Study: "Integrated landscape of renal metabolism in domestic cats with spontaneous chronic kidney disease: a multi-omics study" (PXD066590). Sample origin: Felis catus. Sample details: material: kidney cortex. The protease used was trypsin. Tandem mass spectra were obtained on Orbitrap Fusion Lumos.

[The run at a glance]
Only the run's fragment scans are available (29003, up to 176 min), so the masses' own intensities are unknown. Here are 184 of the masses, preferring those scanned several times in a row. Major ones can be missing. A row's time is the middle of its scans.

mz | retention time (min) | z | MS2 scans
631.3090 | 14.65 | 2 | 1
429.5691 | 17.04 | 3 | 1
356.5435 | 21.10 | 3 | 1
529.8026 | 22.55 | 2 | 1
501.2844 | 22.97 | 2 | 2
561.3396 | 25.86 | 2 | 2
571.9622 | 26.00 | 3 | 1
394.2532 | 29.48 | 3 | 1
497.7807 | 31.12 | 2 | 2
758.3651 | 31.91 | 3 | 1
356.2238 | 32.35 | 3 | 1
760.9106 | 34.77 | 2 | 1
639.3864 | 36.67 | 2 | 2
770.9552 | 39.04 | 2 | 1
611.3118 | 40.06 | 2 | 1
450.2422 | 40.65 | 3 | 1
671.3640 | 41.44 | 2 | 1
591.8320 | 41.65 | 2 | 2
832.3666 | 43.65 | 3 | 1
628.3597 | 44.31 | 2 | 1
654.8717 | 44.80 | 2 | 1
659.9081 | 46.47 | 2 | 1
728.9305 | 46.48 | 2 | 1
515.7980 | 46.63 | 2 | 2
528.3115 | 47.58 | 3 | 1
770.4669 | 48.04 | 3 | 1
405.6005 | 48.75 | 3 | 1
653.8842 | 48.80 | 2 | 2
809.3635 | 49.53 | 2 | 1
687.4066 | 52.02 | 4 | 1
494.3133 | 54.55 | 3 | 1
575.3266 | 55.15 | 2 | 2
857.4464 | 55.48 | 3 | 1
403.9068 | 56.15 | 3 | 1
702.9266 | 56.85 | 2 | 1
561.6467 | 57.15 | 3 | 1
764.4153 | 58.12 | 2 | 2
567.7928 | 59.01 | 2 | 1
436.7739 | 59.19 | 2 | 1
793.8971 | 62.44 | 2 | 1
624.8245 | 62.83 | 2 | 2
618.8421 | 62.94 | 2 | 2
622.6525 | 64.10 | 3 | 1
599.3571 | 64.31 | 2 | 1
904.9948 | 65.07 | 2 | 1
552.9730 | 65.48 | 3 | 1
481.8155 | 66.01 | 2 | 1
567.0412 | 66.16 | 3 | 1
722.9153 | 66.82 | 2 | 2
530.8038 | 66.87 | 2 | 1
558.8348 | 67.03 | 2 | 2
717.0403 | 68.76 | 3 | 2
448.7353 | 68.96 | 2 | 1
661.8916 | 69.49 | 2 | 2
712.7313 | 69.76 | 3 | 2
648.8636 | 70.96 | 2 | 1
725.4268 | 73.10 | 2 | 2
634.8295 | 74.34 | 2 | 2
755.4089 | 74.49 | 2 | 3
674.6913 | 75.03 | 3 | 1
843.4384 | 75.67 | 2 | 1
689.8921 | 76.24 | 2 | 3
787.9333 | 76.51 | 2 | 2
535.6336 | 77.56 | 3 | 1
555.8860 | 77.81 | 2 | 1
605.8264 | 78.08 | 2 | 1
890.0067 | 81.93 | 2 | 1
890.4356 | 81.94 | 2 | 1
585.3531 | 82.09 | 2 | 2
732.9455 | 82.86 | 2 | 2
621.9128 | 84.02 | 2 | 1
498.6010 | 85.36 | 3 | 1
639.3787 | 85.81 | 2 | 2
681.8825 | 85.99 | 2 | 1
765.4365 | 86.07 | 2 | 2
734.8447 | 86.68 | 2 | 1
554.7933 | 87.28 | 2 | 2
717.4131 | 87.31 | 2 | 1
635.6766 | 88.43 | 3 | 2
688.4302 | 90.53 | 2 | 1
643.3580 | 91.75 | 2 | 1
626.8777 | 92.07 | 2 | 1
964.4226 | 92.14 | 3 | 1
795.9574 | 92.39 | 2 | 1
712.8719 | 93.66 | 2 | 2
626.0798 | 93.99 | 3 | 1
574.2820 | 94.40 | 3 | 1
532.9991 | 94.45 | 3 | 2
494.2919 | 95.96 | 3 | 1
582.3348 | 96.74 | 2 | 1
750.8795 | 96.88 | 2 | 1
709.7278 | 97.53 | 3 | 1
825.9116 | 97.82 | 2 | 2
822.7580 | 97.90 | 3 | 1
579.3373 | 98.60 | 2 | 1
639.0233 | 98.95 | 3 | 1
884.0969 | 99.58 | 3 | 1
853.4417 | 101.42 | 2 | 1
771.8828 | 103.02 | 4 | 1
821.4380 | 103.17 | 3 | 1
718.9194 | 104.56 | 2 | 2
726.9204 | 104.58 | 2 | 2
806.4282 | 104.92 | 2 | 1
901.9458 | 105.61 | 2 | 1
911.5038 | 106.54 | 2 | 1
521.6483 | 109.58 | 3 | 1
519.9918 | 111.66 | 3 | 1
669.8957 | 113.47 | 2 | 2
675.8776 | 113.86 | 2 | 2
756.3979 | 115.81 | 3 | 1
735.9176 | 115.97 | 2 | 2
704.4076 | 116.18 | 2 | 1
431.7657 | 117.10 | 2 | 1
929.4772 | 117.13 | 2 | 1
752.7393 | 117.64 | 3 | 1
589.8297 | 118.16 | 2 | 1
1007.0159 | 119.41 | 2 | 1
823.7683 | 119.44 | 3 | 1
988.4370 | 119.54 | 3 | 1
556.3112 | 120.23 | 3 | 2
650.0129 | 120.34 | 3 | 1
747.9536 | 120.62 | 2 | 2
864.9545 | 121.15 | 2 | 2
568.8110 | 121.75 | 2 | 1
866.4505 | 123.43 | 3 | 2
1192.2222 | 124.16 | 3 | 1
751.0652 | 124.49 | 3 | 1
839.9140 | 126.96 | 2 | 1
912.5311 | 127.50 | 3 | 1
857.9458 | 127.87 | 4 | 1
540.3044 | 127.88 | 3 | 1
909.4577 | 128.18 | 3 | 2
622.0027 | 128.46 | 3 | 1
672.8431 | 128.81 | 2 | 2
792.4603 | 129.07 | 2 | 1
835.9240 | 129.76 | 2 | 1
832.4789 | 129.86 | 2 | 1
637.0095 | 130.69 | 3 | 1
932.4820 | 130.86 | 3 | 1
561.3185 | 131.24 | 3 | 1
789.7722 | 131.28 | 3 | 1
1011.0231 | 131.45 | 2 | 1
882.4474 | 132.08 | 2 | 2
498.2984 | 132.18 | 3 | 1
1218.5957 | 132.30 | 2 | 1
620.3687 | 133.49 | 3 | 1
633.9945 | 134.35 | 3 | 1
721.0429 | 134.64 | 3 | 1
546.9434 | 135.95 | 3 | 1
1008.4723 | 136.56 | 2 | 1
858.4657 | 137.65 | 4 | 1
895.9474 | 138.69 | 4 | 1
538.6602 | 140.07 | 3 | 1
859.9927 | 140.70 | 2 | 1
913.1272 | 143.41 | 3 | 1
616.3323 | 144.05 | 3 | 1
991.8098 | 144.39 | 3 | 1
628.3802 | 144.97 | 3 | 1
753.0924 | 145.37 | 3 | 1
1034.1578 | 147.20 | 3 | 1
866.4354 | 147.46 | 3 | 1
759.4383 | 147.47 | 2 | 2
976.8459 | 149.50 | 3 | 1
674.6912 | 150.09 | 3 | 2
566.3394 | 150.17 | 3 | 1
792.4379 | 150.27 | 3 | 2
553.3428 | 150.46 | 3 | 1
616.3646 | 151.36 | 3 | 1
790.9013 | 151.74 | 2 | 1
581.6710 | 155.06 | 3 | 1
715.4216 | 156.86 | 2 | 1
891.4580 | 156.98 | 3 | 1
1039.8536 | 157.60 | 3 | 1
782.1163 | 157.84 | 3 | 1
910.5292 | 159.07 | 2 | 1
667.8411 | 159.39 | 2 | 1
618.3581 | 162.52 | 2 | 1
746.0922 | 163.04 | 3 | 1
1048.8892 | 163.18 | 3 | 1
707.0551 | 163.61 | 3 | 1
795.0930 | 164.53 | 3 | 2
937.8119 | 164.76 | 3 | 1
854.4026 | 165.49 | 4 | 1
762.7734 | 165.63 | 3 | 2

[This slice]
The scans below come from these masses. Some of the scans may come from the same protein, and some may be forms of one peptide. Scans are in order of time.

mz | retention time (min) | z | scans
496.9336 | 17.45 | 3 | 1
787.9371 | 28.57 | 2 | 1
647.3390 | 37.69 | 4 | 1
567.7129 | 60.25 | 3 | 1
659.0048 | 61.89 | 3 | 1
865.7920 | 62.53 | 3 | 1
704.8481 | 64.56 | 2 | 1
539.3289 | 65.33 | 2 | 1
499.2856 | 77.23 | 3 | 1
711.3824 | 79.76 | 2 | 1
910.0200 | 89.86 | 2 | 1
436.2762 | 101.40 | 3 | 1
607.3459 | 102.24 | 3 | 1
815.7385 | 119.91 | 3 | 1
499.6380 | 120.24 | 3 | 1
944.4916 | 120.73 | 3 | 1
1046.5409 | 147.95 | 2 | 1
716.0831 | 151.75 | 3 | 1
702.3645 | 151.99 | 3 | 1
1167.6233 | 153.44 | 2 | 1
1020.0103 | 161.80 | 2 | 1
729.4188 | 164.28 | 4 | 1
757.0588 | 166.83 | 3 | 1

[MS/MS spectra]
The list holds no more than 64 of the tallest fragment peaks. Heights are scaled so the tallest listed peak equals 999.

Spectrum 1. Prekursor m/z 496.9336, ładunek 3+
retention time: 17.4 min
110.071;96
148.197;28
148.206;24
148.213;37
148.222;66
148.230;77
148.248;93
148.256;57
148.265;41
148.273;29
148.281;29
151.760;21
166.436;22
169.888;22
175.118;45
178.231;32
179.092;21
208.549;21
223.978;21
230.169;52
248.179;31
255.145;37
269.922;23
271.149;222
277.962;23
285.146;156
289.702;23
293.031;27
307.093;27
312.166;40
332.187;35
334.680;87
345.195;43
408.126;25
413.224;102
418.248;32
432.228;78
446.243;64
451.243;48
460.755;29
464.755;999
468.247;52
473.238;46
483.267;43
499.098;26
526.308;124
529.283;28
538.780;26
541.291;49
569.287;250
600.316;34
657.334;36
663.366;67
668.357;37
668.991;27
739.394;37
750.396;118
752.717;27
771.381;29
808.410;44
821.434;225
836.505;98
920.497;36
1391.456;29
Fragment matches: [(110.071, "imm(H)"), (175.118, "y1+"), (230.169, "tag ion"), (255.145, "y4-NH3++"), (285.146, "b3++"), (332.187, "y5++"), (334.680, "b4++"), (345.195, "b1+"), (413.224, "y3+"), (432.228, "b2+"), (460.755, "y8++"), (473.238, "b7-H2O++"), (526.308, "y4+"), (529.283, "y9++"), (541.291, "a3+"), (569.287, "b3+"), (663.366, "y5+"), (668.357, "b4+"), (739.394, "b5+"), (750.396, "y6+"), (808.410, "b6-H2O+"), (821.434, "y7+"), (920.497, "y8+")]
Best match: [+229.1629]-DSHVASHLHTR
Probability: 99%
Source protein: Aminomethyltransferase (AMT, A0ABI7ZV58)

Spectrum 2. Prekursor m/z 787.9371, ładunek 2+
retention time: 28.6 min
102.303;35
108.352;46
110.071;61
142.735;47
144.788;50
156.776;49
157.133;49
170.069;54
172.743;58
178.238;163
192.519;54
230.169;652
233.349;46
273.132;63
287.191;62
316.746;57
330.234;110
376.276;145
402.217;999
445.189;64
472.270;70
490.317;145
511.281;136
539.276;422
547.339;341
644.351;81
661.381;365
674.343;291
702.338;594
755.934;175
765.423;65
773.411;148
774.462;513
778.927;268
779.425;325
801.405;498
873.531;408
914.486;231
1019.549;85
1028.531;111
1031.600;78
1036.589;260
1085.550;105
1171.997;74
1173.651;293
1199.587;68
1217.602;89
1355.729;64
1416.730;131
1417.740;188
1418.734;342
Fragment matches: [(110.071, "imm(H)"), (230.169, "tag ion"), (287.191, "b1+"), (376.276, "y1+"), (402.217, "b2+"), (490.317, "y2+"), (511.281, "a3+"), (539.276, "b3+"), (547.339, "y3+"), (644.351, "y4-NH3+"), (661.381, "y4+"), (674.343, "a4+"), (702.338, "b4+"), (773.411, "a5+"), (774.462, "y5+"), (778.927, "prec-H2O++"), (779.425, "prec-NH3++"), (801.405, "b5+"), (873.531, "y6+"), (914.486, "b6+"), (1028.531, "b7+"), (1036.589, "y7+"), (1085.550, "b8+"), (1173.651, "y8+"), (1199.587, "b9+")]
Best match: [+229.1629]-GDHYVLNGNK[+229.1629]
Probability: 99%
Source protein: Isovaleryl-CoA dehydrogenase, mitochondrial (IVD, A0ABI7Y7Z3)

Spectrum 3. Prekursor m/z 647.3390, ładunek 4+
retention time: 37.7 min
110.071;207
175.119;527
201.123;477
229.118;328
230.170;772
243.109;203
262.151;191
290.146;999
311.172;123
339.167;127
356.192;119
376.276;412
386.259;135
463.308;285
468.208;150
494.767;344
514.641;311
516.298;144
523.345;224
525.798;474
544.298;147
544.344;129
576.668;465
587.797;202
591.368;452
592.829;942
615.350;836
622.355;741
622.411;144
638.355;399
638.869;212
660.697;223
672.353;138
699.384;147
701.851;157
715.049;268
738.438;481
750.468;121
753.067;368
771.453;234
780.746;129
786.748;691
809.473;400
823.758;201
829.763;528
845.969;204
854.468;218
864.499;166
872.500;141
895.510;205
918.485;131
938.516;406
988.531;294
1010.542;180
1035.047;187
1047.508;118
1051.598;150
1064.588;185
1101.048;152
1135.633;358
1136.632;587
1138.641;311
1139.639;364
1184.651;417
Fragment matches: [(110.071, "imm(H)"), (175.119, "y1+"), (201.123, "a2+"), (229.118, "b2+"), (230.170, "tag ion"), (290.146, "y2+"), (494.767, "y6++"), (514.641, "y9+++"), (544.298, "y7++"), (544.344, "int. WK[+229.1629]"), (576.668, "y10+++"), (592.829, "y8++"), (622.355, "y11+++"), (660.697, "y12+++"), (699.384, "int. PEK[+229.1629]D"), (701.851, "b9++"), (715.049, "y13+++"), (753.067, "y14+++"), (771.453, "y9++"), (786.748, "y15+++"), (829.763, "y16+++"), (864.499, "y10++"), (895.510, "int. PVPEK[+229.1629]D"), (988.531, "y6+"), (1184.651, "y8+")]
Best match: VETNYDHWK[+229.1629]PVPEK[+229.1629]DDR
Probability: 99%
Source protein: N-acylethanolamine-hydrolyzing acid amidase (NAAA, A0ABI7X3P4)

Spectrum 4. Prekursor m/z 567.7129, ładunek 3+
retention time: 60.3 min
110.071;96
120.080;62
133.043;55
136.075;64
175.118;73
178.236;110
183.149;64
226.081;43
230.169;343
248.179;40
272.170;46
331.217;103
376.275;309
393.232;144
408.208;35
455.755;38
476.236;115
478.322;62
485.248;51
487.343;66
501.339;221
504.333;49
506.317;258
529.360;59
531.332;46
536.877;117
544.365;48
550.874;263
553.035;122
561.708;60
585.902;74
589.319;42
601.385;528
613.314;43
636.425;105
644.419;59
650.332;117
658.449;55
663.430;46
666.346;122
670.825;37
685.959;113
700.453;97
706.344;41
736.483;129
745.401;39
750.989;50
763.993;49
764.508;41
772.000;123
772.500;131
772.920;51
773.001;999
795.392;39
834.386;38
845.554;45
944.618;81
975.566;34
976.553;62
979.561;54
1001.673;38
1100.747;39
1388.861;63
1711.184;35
Fragment matches: [(230.169, "tag ion"), (331.217, "b1+"), (376.275, "y1+"), (501.339, "b5++"), (504.333, "y2+"), (529.360, "y5++"), (531.332, "b3+"), (550.874, "b6++"), (561.708, "prec-H2O+++"), (585.902, "y6++"), (601.385, "y3+"), (636.425, "y7++"), (644.419, "b4+"), (663.430, "b8++"), (685.959, "y8++"), (700.453, "y4+"), (1001.673, "b5+"), (1100.747, "b6+")]
Best match: [+229.1629]-TVTIK[+229.1629]VPQK[+229.1629]
Probability: 99%
Source protein: Aldehyde dehydrogenase domain-containing protein (ALDH2, A0ABI8ACZ5)

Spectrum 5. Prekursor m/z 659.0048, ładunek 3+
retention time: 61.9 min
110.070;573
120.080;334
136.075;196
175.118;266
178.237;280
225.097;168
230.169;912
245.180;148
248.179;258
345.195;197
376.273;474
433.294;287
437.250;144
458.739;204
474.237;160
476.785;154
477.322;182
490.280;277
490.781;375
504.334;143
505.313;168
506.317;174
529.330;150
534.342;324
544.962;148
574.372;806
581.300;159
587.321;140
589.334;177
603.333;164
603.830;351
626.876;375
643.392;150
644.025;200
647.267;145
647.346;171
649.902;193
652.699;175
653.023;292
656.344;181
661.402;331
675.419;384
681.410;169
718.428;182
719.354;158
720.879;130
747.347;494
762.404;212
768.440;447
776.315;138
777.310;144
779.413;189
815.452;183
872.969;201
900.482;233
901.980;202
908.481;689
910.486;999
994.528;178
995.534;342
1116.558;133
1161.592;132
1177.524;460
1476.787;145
Fragment matches: [(110.070, "imm(H)"), (120.080, "imm(F)"), (230.169, "tag ion"), (376.273, "y1+"), (474.237, "b2+"), (477.322, "y2+"), (574.372, "y3+"), (587.321, "b3+"), (643.392, "y4-H2O+"), (661.402, "y4+"), (719.354, "a4+"), (747.347, "b4+"), (1177.524, "b8+")]
Best match: [+229.1629]-EDLC[+57.0215]PAFDHSPTK[+229.1629]
Probability: 98%
Source protein: Tyrosine-protein phosphatase non-receptor type (PTPN2, A0ABI7W8R5)

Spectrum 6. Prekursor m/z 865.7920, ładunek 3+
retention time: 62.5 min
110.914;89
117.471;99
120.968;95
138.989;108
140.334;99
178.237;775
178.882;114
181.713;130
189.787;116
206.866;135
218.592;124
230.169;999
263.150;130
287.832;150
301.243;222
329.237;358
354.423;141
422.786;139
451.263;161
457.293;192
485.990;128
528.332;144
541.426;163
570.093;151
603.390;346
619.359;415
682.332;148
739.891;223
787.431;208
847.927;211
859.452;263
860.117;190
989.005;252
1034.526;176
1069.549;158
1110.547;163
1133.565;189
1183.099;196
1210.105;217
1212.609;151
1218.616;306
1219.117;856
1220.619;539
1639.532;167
Fragment matches: none made
Best match: unknown

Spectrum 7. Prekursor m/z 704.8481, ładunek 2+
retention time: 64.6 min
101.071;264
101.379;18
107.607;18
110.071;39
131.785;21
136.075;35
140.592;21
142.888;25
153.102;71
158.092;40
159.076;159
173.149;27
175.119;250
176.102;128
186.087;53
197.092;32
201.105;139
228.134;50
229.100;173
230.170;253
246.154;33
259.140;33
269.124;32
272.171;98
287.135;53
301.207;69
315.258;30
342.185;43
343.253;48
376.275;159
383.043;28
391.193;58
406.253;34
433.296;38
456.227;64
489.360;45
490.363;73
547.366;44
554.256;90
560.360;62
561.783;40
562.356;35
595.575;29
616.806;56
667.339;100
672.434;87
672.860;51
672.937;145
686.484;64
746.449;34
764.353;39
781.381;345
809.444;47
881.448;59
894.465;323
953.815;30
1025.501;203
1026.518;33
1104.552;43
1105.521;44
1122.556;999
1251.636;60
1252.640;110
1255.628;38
Fragment matches: none made
Best match: no confident match

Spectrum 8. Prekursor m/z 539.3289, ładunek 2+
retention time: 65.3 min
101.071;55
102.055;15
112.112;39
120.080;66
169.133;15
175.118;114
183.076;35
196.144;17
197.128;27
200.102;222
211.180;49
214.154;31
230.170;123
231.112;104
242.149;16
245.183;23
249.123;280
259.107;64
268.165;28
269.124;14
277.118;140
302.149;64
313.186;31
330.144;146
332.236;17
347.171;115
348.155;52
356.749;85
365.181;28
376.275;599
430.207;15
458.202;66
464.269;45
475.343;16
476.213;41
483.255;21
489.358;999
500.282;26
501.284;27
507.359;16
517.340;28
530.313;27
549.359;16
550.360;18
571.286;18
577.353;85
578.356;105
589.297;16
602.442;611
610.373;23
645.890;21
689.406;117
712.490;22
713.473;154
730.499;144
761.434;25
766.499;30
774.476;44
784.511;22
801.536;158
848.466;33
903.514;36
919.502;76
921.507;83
Fragment matches: [(101.071, "imm(Q)"), (102.055, "a1+"), (120.080, "imm(F)"), (200.102, "int. AQ"), (214.154, "int. QI-CO"), (230.170, "tag ion"), (242.149, "int. QI"), (249.123, "a2+"), (259.107, "b2-H2O+"), (277.118, "b2+"), (313.186, "int. AQI"), (330.144, "b3-H2O+"), (347.171, "int. FAQ"), (348.155, "b3+"), (376.275, "y1+"), (458.202, "b4-H2O+"), (476.213, "b4+"), (489.358, "y2+"), (571.286, "b5-H2O+"), (589.297, "b5+"), (602.442, "y3+"), (712.490, "y4-H2O+"), (713.473, "y4-NH3+"), (730.499, "y4+"), (784.511, "y5-NH3+"), (801.536, "y5+")]
Best match: EFAQIIK[+229.1629]
Probability: 98%
Source protein: Fumarate hydratase, mitochondrial (FH, A0ABI7WHS5)

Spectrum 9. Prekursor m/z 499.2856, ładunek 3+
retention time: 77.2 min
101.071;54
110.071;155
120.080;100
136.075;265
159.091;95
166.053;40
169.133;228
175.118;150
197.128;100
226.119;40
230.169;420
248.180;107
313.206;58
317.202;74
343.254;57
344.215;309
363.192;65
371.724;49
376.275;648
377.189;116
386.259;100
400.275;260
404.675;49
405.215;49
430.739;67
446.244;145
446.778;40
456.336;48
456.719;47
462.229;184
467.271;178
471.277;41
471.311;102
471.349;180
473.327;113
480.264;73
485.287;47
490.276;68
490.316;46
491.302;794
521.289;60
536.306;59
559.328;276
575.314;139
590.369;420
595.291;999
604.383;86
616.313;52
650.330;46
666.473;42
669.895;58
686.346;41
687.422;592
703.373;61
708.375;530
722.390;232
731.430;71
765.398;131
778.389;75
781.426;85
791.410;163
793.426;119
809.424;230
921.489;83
Fragment matches: [(136.075, "imm(Y)"), (169.133, "int. PV-CO"), (197.128, "int. PV"), (230.169, "tag ion"), (317.202, "b1+"), (344.215, "y4++"), (376.275, "y1+"), (480.264, "b2+"), (491.302, "y2+"), (590.369, "y3+"), (595.291, "b3+"), (687.422, "y4+"), (708.375, "b4+"), (781.426, "a5+"), (791.410, "b5-H2O+"), (809.424, "b5+")]
Best match: [+229.1629]-SYDLTPVDK[+229.1629]
Probability: 99%
Source protein: Sec1 family domain containing 1 (SCFD1, A0ABI7YZY4)

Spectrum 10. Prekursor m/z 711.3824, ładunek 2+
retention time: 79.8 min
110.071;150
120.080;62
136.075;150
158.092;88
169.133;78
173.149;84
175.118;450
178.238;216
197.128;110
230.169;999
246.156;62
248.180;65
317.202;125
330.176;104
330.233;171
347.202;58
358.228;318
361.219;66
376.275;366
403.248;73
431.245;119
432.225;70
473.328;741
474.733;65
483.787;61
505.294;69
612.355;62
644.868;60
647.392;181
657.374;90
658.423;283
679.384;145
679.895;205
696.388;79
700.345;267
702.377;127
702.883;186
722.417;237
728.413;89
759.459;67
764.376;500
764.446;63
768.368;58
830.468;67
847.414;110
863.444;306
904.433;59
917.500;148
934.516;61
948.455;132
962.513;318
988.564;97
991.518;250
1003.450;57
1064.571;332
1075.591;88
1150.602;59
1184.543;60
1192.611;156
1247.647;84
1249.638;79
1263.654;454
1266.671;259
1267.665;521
Fragment matches: [(120.080, "imm(F)"), (158.092, "y1-NH3+"), (175.118, "y1+"), (230.169, "tag ion"), (317.202, "b1+"), (361.219, "y3+"), (403.248, "a2+"), (431.245, "b2+"), (700.345, "b5+"), (702.377, "prec-H2O++"), (702.883, "prec-H2O++ isotope"), (722.417, "y6+"), (847.414, "b6+"), (948.455, "b7+"), (991.518, "y9+"), (1247.647, "b10+")]
Best match: [+229.1629]-SNPGDFTLSVR
Probability: 99%
Source protein: Tyrosine-protein phosphatase non-receptor type (PTPN11, A0ABI7YC72)
Further peaks fit a co-eluting peptide: [+229.1629]-QFSGDVVLTAR/2 at m/z 711.40, with y2+ 246.156, y3+ 347.202, b2+ 505.294, y6+ 658.423, b5+ 764.376, y8+ 830.468, b6+ 863.444, y9+ 917.500, b7+ 962.513, y10+ 1064.571, b8+ 1075.591

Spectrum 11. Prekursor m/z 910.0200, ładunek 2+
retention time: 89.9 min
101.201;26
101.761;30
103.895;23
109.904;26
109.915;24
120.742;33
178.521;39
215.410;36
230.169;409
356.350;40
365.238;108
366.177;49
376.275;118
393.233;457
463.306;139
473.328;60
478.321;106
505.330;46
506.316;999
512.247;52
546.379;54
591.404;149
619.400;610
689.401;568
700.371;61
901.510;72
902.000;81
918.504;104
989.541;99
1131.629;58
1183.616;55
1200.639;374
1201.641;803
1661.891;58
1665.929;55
Fragment matches: [(230.169, "tag ion"), (365.238, "a1+"), (376.275, "y1+"), (393.233, "b1+"), (463.306, "y2+"), (478.321, "a2+"), (506.316, "b2+"), (512.247, "int. PNATQ"), (591.404, "a3+"), (619.400, "b3+"), (689.401, "y4+"), (901.510, "prec-NH3++"), (918.504, "y6+"), (989.541, "y7+"), (1183.616, "y9-NH3+"), (1200.639, "y9+")]
Best match: [+229.1629]-YLIPNATQPESK[+229.1629]
Probability: 99%
Source protein: 14-3-3 domain-containing protein (YWHAB, A0ABI7YDN1)

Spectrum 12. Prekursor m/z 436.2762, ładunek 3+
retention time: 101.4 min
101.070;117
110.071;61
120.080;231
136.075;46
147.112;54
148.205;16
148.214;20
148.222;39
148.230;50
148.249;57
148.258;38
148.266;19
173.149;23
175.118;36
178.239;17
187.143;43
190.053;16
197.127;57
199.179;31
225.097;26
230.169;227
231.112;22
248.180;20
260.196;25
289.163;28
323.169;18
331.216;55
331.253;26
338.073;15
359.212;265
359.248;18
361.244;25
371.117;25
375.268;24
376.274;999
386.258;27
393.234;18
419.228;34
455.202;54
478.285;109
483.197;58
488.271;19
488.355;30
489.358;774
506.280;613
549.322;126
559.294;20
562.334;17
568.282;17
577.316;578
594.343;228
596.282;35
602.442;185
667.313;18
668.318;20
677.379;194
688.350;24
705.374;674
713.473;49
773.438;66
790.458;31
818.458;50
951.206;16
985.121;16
Against scan 8, the neutral mass is about 229.16 Da heavier. Shared peaks include scan 8's y1+, y2+ and y3+. Shifted by that mass: scan 8's b2+ to 506.280, b3+ to 577.316, b4+ to 705.374, b5+ to 818.458.
Fragment matches: [(101.070, "imm(Q)"), (120.080, "imm(F)"), (230.169, "tag ion"), (331.216, "a1+"), (359.212, "b1+"), (359.248, "y1-NH3+"), (376.274, "y1+"), (478.285, "a2+"), (488.271, "b2-H2O+"), (489.358, "y2+"), (506.280, "b2+"), (549.322, "a3+"), (577.316, "b3+"), (602.442, "y3+"), (677.379, "a4+"), (688.350, "b4-NH3+"), (705.374, "b4+"), (713.473, "y4-NH3+"), (790.458, "a5+"), (818.458, "b5+")]
Best match: [+229.1629]-EFAQIIK[+229.1629]
Probability: 98%
Source protein: Fumarate hydratase, mitochondrial (FH, A0ABI7WHS5)

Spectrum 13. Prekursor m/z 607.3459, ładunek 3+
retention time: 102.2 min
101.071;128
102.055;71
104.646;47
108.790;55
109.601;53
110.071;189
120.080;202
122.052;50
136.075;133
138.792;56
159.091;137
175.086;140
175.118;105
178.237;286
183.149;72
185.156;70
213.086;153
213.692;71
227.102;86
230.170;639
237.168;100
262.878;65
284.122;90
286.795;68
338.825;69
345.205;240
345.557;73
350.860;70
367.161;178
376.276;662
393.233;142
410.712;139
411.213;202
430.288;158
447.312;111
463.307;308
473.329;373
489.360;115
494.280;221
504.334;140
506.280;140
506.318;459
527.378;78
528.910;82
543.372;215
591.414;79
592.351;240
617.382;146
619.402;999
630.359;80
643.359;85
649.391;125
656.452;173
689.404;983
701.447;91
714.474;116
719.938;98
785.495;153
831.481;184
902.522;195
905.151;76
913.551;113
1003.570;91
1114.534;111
Relative to scan 11, this peptide measures about 0.99 Da heavier. The peaks in common include that scan's b1+, b2+, b3+, y1+, y2+ and y4+.
Fragment matches: [(101.071, "imm(Q)"), (102.055, "imm(E)"), (136.075, "imm(Y)"), (213.086, "int. PN[+0.9840]"), (227.102, "int. PE"), (230.170, "tag ion"), (284.122, "int. PN[+0.9840]A"), (345.205, "y4++"), (376.276, "y1+"), (393.233, "b1+"), (463.307, "y2+"), (506.318, "b2+"), (592.351, "y3+"), (619.402, "b3+"), (689.404, "y4+"), (831.481, "b5+"), (902.522, "b6+"), (1003.570, "b7+")]
Best match: [+229.1629]-YLIPN[+0.9840]ATQPESK[+229.1629]
Probability: 98%
Source protein: 14-3-3 domain-containing protein (YWHAB, A0ABI7YDN1)

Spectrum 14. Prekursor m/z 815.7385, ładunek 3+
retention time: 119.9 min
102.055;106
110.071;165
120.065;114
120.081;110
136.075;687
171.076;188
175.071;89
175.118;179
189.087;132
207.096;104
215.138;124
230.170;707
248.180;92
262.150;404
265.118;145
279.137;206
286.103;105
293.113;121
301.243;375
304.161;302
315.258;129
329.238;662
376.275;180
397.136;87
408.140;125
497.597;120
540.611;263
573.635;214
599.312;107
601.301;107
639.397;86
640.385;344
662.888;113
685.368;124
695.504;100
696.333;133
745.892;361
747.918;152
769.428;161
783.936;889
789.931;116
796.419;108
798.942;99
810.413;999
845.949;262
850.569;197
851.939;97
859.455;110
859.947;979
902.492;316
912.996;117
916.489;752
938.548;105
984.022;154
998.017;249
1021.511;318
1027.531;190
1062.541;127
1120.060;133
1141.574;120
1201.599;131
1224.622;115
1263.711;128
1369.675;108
Fragment matches: [(102.055, "y1-H2O+"), (110.071, "imm(H)"), (120.065, "y1+"), (136.075, "imm(Y)"), (189.087, "y2-H2O+"), (207.096, "y2+"), (230.170, "tag ion"), (265.118, "int. YE-CO"), (293.113, "int. YE"), (301.243, "a1+"), (329.238, "b1+"), (408.140, "int. YED"), (640.385, "b4+"), (745.892, "b11++"), (769.428, "b5+"), (810.413, "b12++"), (859.947, "b13++"), (916.489, "b14++"), (998.017, "b15++"), (1021.511, "b7+"), (1062.541, "b16++"), (1120.060, "b17++")]
Best match: [+229.1629]-VPVDEHDVRVDEVLYEDST
Probability: 99%
Source protein: 5-formyltetrahydrofolate cyclo-ligase (SNRNP70, A0ABI7ZH22)

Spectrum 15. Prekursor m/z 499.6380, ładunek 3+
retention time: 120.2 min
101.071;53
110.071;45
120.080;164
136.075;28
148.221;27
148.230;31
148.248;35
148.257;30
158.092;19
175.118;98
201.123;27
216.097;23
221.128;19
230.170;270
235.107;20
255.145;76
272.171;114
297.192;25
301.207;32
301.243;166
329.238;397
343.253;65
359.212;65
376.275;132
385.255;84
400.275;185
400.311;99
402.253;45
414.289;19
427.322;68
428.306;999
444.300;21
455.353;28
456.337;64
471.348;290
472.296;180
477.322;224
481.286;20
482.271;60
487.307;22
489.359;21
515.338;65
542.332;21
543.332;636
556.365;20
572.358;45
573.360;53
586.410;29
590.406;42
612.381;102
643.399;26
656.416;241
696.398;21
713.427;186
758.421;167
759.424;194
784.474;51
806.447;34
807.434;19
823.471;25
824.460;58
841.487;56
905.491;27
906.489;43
Fragment matches: [(101.071, "imm(Q)"), (158.092, "y1-NH3+"), (175.118, "y1+"), (230.170, "tag ion"), (255.145, "y2-NH3+"), (272.171, "y2+"), (359.212, "b1+"), (385.255, "y3+"), (444.300, "a2+"), (472.296, "b2+"), (515.338, "a3+"), (543.332, "b3+"), (612.381, "y5+"), (656.416, "b4+"), (696.398, "y6-NH3+"), (713.427, "y6+"), (784.474, "b5+"), (823.471, "y7-H2O+"), (824.460, "y7-NH3+"), (841.487, "y7+")]
Best match: [+229.1629]-EIAIQTNLLPR
Probability: 98%
Source protein: Podocalyxin (PODXL, A0ABI7WQR9)

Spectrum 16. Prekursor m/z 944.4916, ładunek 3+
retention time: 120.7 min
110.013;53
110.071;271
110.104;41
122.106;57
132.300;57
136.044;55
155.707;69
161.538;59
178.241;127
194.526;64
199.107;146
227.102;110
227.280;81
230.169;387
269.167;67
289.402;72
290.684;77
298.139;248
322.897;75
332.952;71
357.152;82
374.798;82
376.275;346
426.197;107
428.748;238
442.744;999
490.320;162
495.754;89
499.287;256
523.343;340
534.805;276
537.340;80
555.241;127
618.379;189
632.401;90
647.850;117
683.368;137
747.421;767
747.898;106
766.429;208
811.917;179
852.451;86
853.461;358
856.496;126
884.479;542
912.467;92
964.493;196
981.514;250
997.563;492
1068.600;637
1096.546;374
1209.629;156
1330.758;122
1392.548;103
Fragment matches: [(110.071, "imm(H)"), (199.107, "int. PQ[+0.9840]-CO"), (227.102, "int. PQ[+0.9840]"), (230.169, "tag ion"), (298.139, "int. APQ[+0.9840]"), (376.275, "y1+"), (426.197, "int. PQ[+0.9840]AQ"), (442.744, "b5++"), (490.320, "b2+"), (499.287, "b6++"), (523.343, "y2+"), (534.805, "b7++"), (555.241, "int. PQ[+0.9840]AQE"), (618.379, "b3+"), (647.850, "b9++"), (683.368, "b10++"), (747.421, "b4+"), (766.429, "y4+"), (811.917, "b12++"), (853.461, "y5+"), (884.479, "b5+"), (964.493, "y6-NH3+"), (981.514, "y6+"), (997.563, "b6+"), (1068.600, "b7+"), (1096.546, "y7+"), (1209.629, "y8+")]
Best match: [+229.1629]-FLQEHLAPQ[+0.9840]AQEIDQSNEFK[+229.1629]
Probability: 95%
Source protein: Isovaleryl-CoA dehydrogenase, mitochondrial (IVD, A0ABI7Y7Z3)

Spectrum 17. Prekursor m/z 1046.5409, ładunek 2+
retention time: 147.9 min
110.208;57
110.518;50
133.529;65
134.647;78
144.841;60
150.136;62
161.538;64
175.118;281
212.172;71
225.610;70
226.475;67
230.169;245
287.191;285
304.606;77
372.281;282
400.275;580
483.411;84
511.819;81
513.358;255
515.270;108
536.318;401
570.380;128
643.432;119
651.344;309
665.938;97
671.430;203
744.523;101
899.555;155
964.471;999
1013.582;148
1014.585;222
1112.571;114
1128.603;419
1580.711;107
Fragment matches: [(175.118, "y1+"), (230.169, "tag ion"), (287.191, "b1+"), (372.281, "a2+"), (400.275, "b2+"), (513.358, "b3+"), (536.318, "y4+"), (570.380, "b4+"), (643.432, "a5+"), (651.344, "y5+"), (671.430, "b5+"), (964.471, "y8+"), (1013.582, "b8+"), (1128.603, "b9+")]
Best match: [+229.1629]-GLLGTLNDDPTDDFTLR
Probability: 99%
Source protein: Sushi domain containing 2 (SUSD2, A0ABI7ZJR8)

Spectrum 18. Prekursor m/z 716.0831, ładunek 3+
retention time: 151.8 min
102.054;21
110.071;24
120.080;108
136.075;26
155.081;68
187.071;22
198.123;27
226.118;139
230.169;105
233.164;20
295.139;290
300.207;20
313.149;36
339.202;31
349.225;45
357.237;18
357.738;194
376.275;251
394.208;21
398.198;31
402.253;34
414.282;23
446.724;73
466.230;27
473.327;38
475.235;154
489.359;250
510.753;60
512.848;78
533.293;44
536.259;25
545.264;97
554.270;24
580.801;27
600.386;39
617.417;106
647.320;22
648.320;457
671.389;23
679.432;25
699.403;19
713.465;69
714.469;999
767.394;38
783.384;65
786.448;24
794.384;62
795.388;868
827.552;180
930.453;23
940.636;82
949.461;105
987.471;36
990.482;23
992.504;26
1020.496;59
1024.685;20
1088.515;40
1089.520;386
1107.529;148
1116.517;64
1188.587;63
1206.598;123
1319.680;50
Fragment matches: [(120.080, "imm(F)"), (155.081, "int. PG"), (198.123, "int. PQ-CO"), (226.118, "int. PQ"), (230.169, "tag ion"), (313.149, "int. PGAS"), (339.202, "int. LPQ"), (349.225, "y4-NH3++"), (357.738, "y4++"), (376.275, "y1+"), (402.253, "b2+"), (414.282, "y5++"), (489.359, "y2+"), (533.293, "b3+"), (600.386, "y3-NH3+"), (617.417, "y3+"), (648.320, "b4+"), (714.469, "y4+"), (767.394, "a5+"), (795.388, "b5+"), (827.552, "y5+"), (940.636, "y6+"), (949.461, "b7+"), (992.504, "a8+"), (1020.496, "b8+"), (1089.520, "b9-H2O+"), (1107.529, "b9+"), (1188.587, "b10-H2O+"), (1206.598, "b10+"), (1319.680, "b11+")]
Best match: [+229.1629]-TAMDFPGASVILPQLK[+229.1629]
Probability: 99%
Source protein: Aminomethyltransferase (AMT, A0ABI7ZV58)

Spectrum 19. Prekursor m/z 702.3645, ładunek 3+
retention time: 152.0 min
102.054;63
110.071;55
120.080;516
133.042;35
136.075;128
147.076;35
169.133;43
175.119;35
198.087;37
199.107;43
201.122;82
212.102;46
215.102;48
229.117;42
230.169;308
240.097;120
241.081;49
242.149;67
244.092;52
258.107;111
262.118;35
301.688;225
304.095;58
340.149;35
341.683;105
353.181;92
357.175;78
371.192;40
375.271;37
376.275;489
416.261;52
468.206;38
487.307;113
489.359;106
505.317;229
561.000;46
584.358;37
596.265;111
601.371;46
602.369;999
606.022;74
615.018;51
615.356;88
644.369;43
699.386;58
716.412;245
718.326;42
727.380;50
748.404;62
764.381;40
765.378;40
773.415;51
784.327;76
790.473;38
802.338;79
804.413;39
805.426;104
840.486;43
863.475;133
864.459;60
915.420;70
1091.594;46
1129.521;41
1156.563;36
Fragment matches: [(102.054, "a1+"), (120.080, "imm(F)"), (201.122, "int. DL-CO"), (212.102, "int. NP"), (215.102, "int. VD"), (229.117, "int. DL"), (230.169, "tag ion"), (240.097, "b2-H2O+"), (241.081, "b2-NH3+"), (242.149, "int. QL"), (244.092, "int. QD"), (258.107, "b2+"), (262.118, "int. FN"), (301.688, "y3++"), (304.095, "int. DMG"), (353.181, "b3-H2O+"), (357.175, "int. LQD"), (371.192, "b3+"), (376.275, "y1+"), (487.307, "y2-H2O+"), (505.317, "y2+"), (584.358, "y3-H2O+"), (596.265, "b5-H2O+"), (602.369, "y3+"), (699.386, "y4-NH3+"), (716.412, "y4+"), (784.327, "b7-H2O+"), (802.338, "b7+"), (863.475, "y5+"), (915.420, "b8+"), (1091.594, "y7+"), (1129.521, "b10+")]
Best match: EQLQDMGLVDLFNPEK[+229.1629]
Probability: 99%
Source protein: Serpin family C member 1 (SERPINC1, A0ABI7WBH0)

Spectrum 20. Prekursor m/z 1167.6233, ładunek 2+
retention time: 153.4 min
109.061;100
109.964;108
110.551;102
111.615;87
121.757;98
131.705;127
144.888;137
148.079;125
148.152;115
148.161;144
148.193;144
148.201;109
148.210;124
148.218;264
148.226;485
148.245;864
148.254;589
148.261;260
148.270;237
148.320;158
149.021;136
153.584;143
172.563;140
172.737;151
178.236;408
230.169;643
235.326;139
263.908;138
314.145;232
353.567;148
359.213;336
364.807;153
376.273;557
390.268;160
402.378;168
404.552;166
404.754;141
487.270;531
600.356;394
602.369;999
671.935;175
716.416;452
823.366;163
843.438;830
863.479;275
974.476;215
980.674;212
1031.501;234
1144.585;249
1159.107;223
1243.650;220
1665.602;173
Relative to scan 19, this peptide measures about 229.16 Da heavier. Shared peaks include scan 19's y1+, y3+, y4+ and y5+. Shifted by that mass: that scan's b2+ to 487.270, b3+ to 600.356, b7+ to 1031.501, b8+ to 1144.585.
Fragment matches: [(230.169, "tag ion"), (359.213, "b1+"), (376.273, "y1+"), (487.270, "b2+"), (600.356, "b3+"), (602.369, "y3+"), (716.416, "y4+"), (843.438, "b5+"), (863.479, "y5+"), (974.476, "b6+"), (1031.501, "b7+"), (1144.585, "b8+"), (1159.107, "prec-NH3++"), (1243.650, "b9+")]
Best match: [+229.1629]-EQLQDMGLVDLFNPEK[+229.1629]
Probability: 99%
Source protein: Serpin family C member 1 (SERPINC1, A0ABI7WBH0)

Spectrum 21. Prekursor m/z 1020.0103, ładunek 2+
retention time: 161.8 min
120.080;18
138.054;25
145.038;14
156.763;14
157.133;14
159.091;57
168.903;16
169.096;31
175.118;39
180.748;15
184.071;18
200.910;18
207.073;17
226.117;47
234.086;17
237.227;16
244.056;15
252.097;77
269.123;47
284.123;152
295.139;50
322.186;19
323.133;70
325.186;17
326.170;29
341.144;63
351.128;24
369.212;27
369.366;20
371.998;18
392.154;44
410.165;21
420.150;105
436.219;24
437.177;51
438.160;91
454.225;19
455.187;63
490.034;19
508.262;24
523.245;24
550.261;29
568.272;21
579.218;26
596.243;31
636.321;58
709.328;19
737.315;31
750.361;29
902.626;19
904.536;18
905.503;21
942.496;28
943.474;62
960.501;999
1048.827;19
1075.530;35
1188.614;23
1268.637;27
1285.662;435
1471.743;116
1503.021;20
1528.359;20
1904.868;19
Fragment matches: [(120.080, "imm(F)"), (159.091, "imm(W)"), (169.096, "int. PA"), (175.118, "y1+"), (226.117, "int. GPA"), (252.097, "b3-NH3+"), (269.123, "b3+"), (284.123, "int. PAD"), (322.186, "y2+"), (323.133, "b4-NH3+"), (325.186, "int. PLN"), (326.170, "int. PLD"), (341.144, "int. GPAD"), (437.177, "b5-H2O+"), (438.160, "b5-NH3+"), (455.187, "b5+"), (508.262, "y3+"), (550.261, "b6-H2O+"), (568.272, "b6+"), (636.321, "y5+"), (737.315, "b7-NH3+"), (750.361, "y6+"), (943.474, "y8-NH3+"), (960.501, "y8+"), (1075.530, "y9+"), (1188.614, "y10+"), (1268.637, "y11-NH3+"), (1285.662, "y11+"), (1471.743, "y12+")]
Best match: NGPADIWPLDPLNGAWFR
Probability: 99%
Source protein: N-acylethanolamine-hydrolyzing acid amidase (NAAA, A0ABI7X3P4)

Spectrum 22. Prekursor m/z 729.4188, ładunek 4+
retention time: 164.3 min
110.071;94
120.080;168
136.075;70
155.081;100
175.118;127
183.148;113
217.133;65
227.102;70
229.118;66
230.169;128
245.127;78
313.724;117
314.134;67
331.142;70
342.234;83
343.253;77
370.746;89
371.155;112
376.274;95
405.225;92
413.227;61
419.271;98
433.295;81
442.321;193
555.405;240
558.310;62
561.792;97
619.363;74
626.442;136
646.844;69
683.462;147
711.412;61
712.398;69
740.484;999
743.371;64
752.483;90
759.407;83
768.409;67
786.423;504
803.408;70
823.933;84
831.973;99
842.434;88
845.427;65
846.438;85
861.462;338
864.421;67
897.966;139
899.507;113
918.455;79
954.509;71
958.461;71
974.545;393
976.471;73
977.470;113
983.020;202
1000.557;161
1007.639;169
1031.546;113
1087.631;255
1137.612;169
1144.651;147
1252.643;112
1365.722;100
Fragment matches: [(110.071, "imm(H)"), (136.075, "imm(Y)"), (155.081, "int. GP"), (175.118, "y1+"), (229.118, "int. LD"), (230.169, "tag ion"), (331.142, "int. MQA"), (343.253, "b1+"), (413.227, "y3+"), (442.321, "b2+"), (555.405, "b3+"), (626.442, "b4+"), (683.462, "b5+"), (740.484, "b6+"), (759.407, "y13-H2O++"), (786.423, "y6+"), (823.933, "y14-NH3++"), (897.966, "y15++"), (899.507, "y7+"), (954.509, "y16++"), (983.020, "y17++"), (1000.557, "y8+"), (1007.639, "b9+"), (1137.612, "y9+"), (1252.643, "y10+"), (1365.722, "y11+")]
Best match: [+229.1629]-LVLAGGPLGLMQAVLDHTIPYLHTR
Probability: 99%
Source protein: Isovaleryl-CoA dehydrogenase, mitochondrial (IVD, A0ABI7Y7Z3)

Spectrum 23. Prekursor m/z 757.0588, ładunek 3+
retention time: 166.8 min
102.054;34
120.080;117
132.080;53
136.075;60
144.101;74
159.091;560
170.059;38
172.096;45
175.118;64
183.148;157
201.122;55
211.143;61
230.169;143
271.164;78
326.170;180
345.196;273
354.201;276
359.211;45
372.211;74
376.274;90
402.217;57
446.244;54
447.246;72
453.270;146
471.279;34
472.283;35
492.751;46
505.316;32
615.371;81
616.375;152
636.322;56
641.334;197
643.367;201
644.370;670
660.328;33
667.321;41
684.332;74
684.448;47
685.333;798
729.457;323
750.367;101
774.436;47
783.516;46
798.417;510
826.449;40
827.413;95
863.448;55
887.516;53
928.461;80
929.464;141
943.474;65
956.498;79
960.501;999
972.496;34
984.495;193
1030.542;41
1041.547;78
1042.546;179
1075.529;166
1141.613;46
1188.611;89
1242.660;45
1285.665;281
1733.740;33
Relative to scan 21, the neutral mass is about 230.15 Da heavier. The peaks in common include scan 21's y1+, y5+, y6+, y8+, y9+, y10+ and y11+. Moved by the same mass: that scan's b5+ to 685.333, b6+ to 798.417.
Fragment matches: [(120.080, "imm(F)"), (159.091, "imm(W)"), (175.118, "y1+"), (183.148, "int. PL-CO"), (211.143, "int. PL"), (230.169, "tag ion"), (326.170, "int. PLD"), (345.196, "b1+"), (402.217, "b2+"), (471.279, "a3+"), (636.322, "y5+"), (667.321, "b5-H2O+"), (685.333, "b5+"), (750.367, "y6+"), (798.417, "b6+"), (863.448, "y7+"), (943.474, "y8-NH3+"), (956.498, "a7+"), (960.501, "y8+"), (984.495, "b7+"), (1075.529, "y9+"), (1188.611, "y10+"), (1285.665, "y11+")]
Best match: [+229.1629]-N[+0.9840]GPADIWPLDPLNGAWFR
Probability: 99%
Source protein: N-acylethanolamine-hydrolyzing acid amidase (NAAA, A0ABI7X3P4)

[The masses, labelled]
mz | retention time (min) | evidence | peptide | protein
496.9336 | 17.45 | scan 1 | [+229.1629]-DSHVASHLHTR | AMT
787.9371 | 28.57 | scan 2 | [+229.1629]-GDHYVLNGNK[+229.1629] | IVD
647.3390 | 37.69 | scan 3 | VETNYDHWK[+229.1629]PVPEK[+229.1629]DDR | NAAA
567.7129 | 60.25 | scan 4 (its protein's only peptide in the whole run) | [+229.1629]-TVTIK[+229.1629]VPQK[+229.1629] | ALDH2 (rests on one peptide)
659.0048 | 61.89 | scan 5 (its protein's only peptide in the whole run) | [+229.1629]-EDLC[+57.0215]PAFDHSPTK[+229.1629] | PTPN2 (rests on one peptide)
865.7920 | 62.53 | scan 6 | not assigned | -
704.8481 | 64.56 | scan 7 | not assigned | -
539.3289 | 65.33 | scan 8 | EFAQIIK[+229.1629] | Fumarate hydratase, mitochondrial (A0ABI7WHS5)
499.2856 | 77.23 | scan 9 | [+229.1629]-SYDLTPVDK[+229.1629] | SCFD1
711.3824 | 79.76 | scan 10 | [+229.1629]-SNPGDFTLSVR | PTPN11
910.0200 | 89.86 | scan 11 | [+229.1629]-YLIPNATQPESK[+229.1629] | YWHAB
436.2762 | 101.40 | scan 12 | [+229.1629]-EFAQIIK[+229.1629] | Fumarate hydratase, mitochondrial (A0ABI7WHS5)
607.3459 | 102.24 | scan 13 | [+229.1629]-YLIPN[+0.9840]ATQPESK[+229.1629] | YWHAB
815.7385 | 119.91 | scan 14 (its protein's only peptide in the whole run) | [+229.1629]-VPVDEHDVRVDEVLYEDST | SNRNP70 (rests on one peptide)
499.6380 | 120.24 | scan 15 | [+229.1629]-EIAIQTNLLPR | PODXL
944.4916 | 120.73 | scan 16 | [+229.1629]-FLQEHLAPQ[+0.9840]AQEIDQSNEFK[+229.1629] | IVD
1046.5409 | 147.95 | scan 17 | [+229.1629]-GLLGTLNDDPTDDFTLR | SUSD2
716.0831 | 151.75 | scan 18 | [+229.1629]-TAMDFPGASVILPQLK[+229.1629] | AMT
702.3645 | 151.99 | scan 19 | EQLQDMGLVDLFNPEK[+229.1629] | SERPINC1
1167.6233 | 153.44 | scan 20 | [+229.1629]-EQLQDMGLVDLFNPEK[+229.1629] | SERPINC1
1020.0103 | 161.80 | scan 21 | NGPADIWPLDPLNGAWFR | NAAA
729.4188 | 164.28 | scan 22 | [+229.1629]-LVLAGGPLGLMQAVLDHTIPYLHTR | IVD
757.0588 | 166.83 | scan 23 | [+229.1629]-N[+0.9840]GPADIWPLDPLNGAWFR | NAAA

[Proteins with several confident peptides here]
- Scans 1 and 18: 2 peptides of Aminomethyltransferase (AMT, A0ABI7ZV58). These scans cover residues 63-73 and 298-313 of its 403 residues.
- Scans 2, 16 and 22: 3 peptides of Isovaleryl-CoA dehydrogenase, mitochondrial (IVD, A0ABI7Y7Z3). These scans cover residues 62-81, 190-199 and 291-315 of its 429 residues.
- Scans 3, 21 and 23: 2 peptides of N-acylethanolamine-hydrolyzing acid amidase (NAAA, A0ABI7X3P4). These scans cover residues 265-299 of its 357 residues.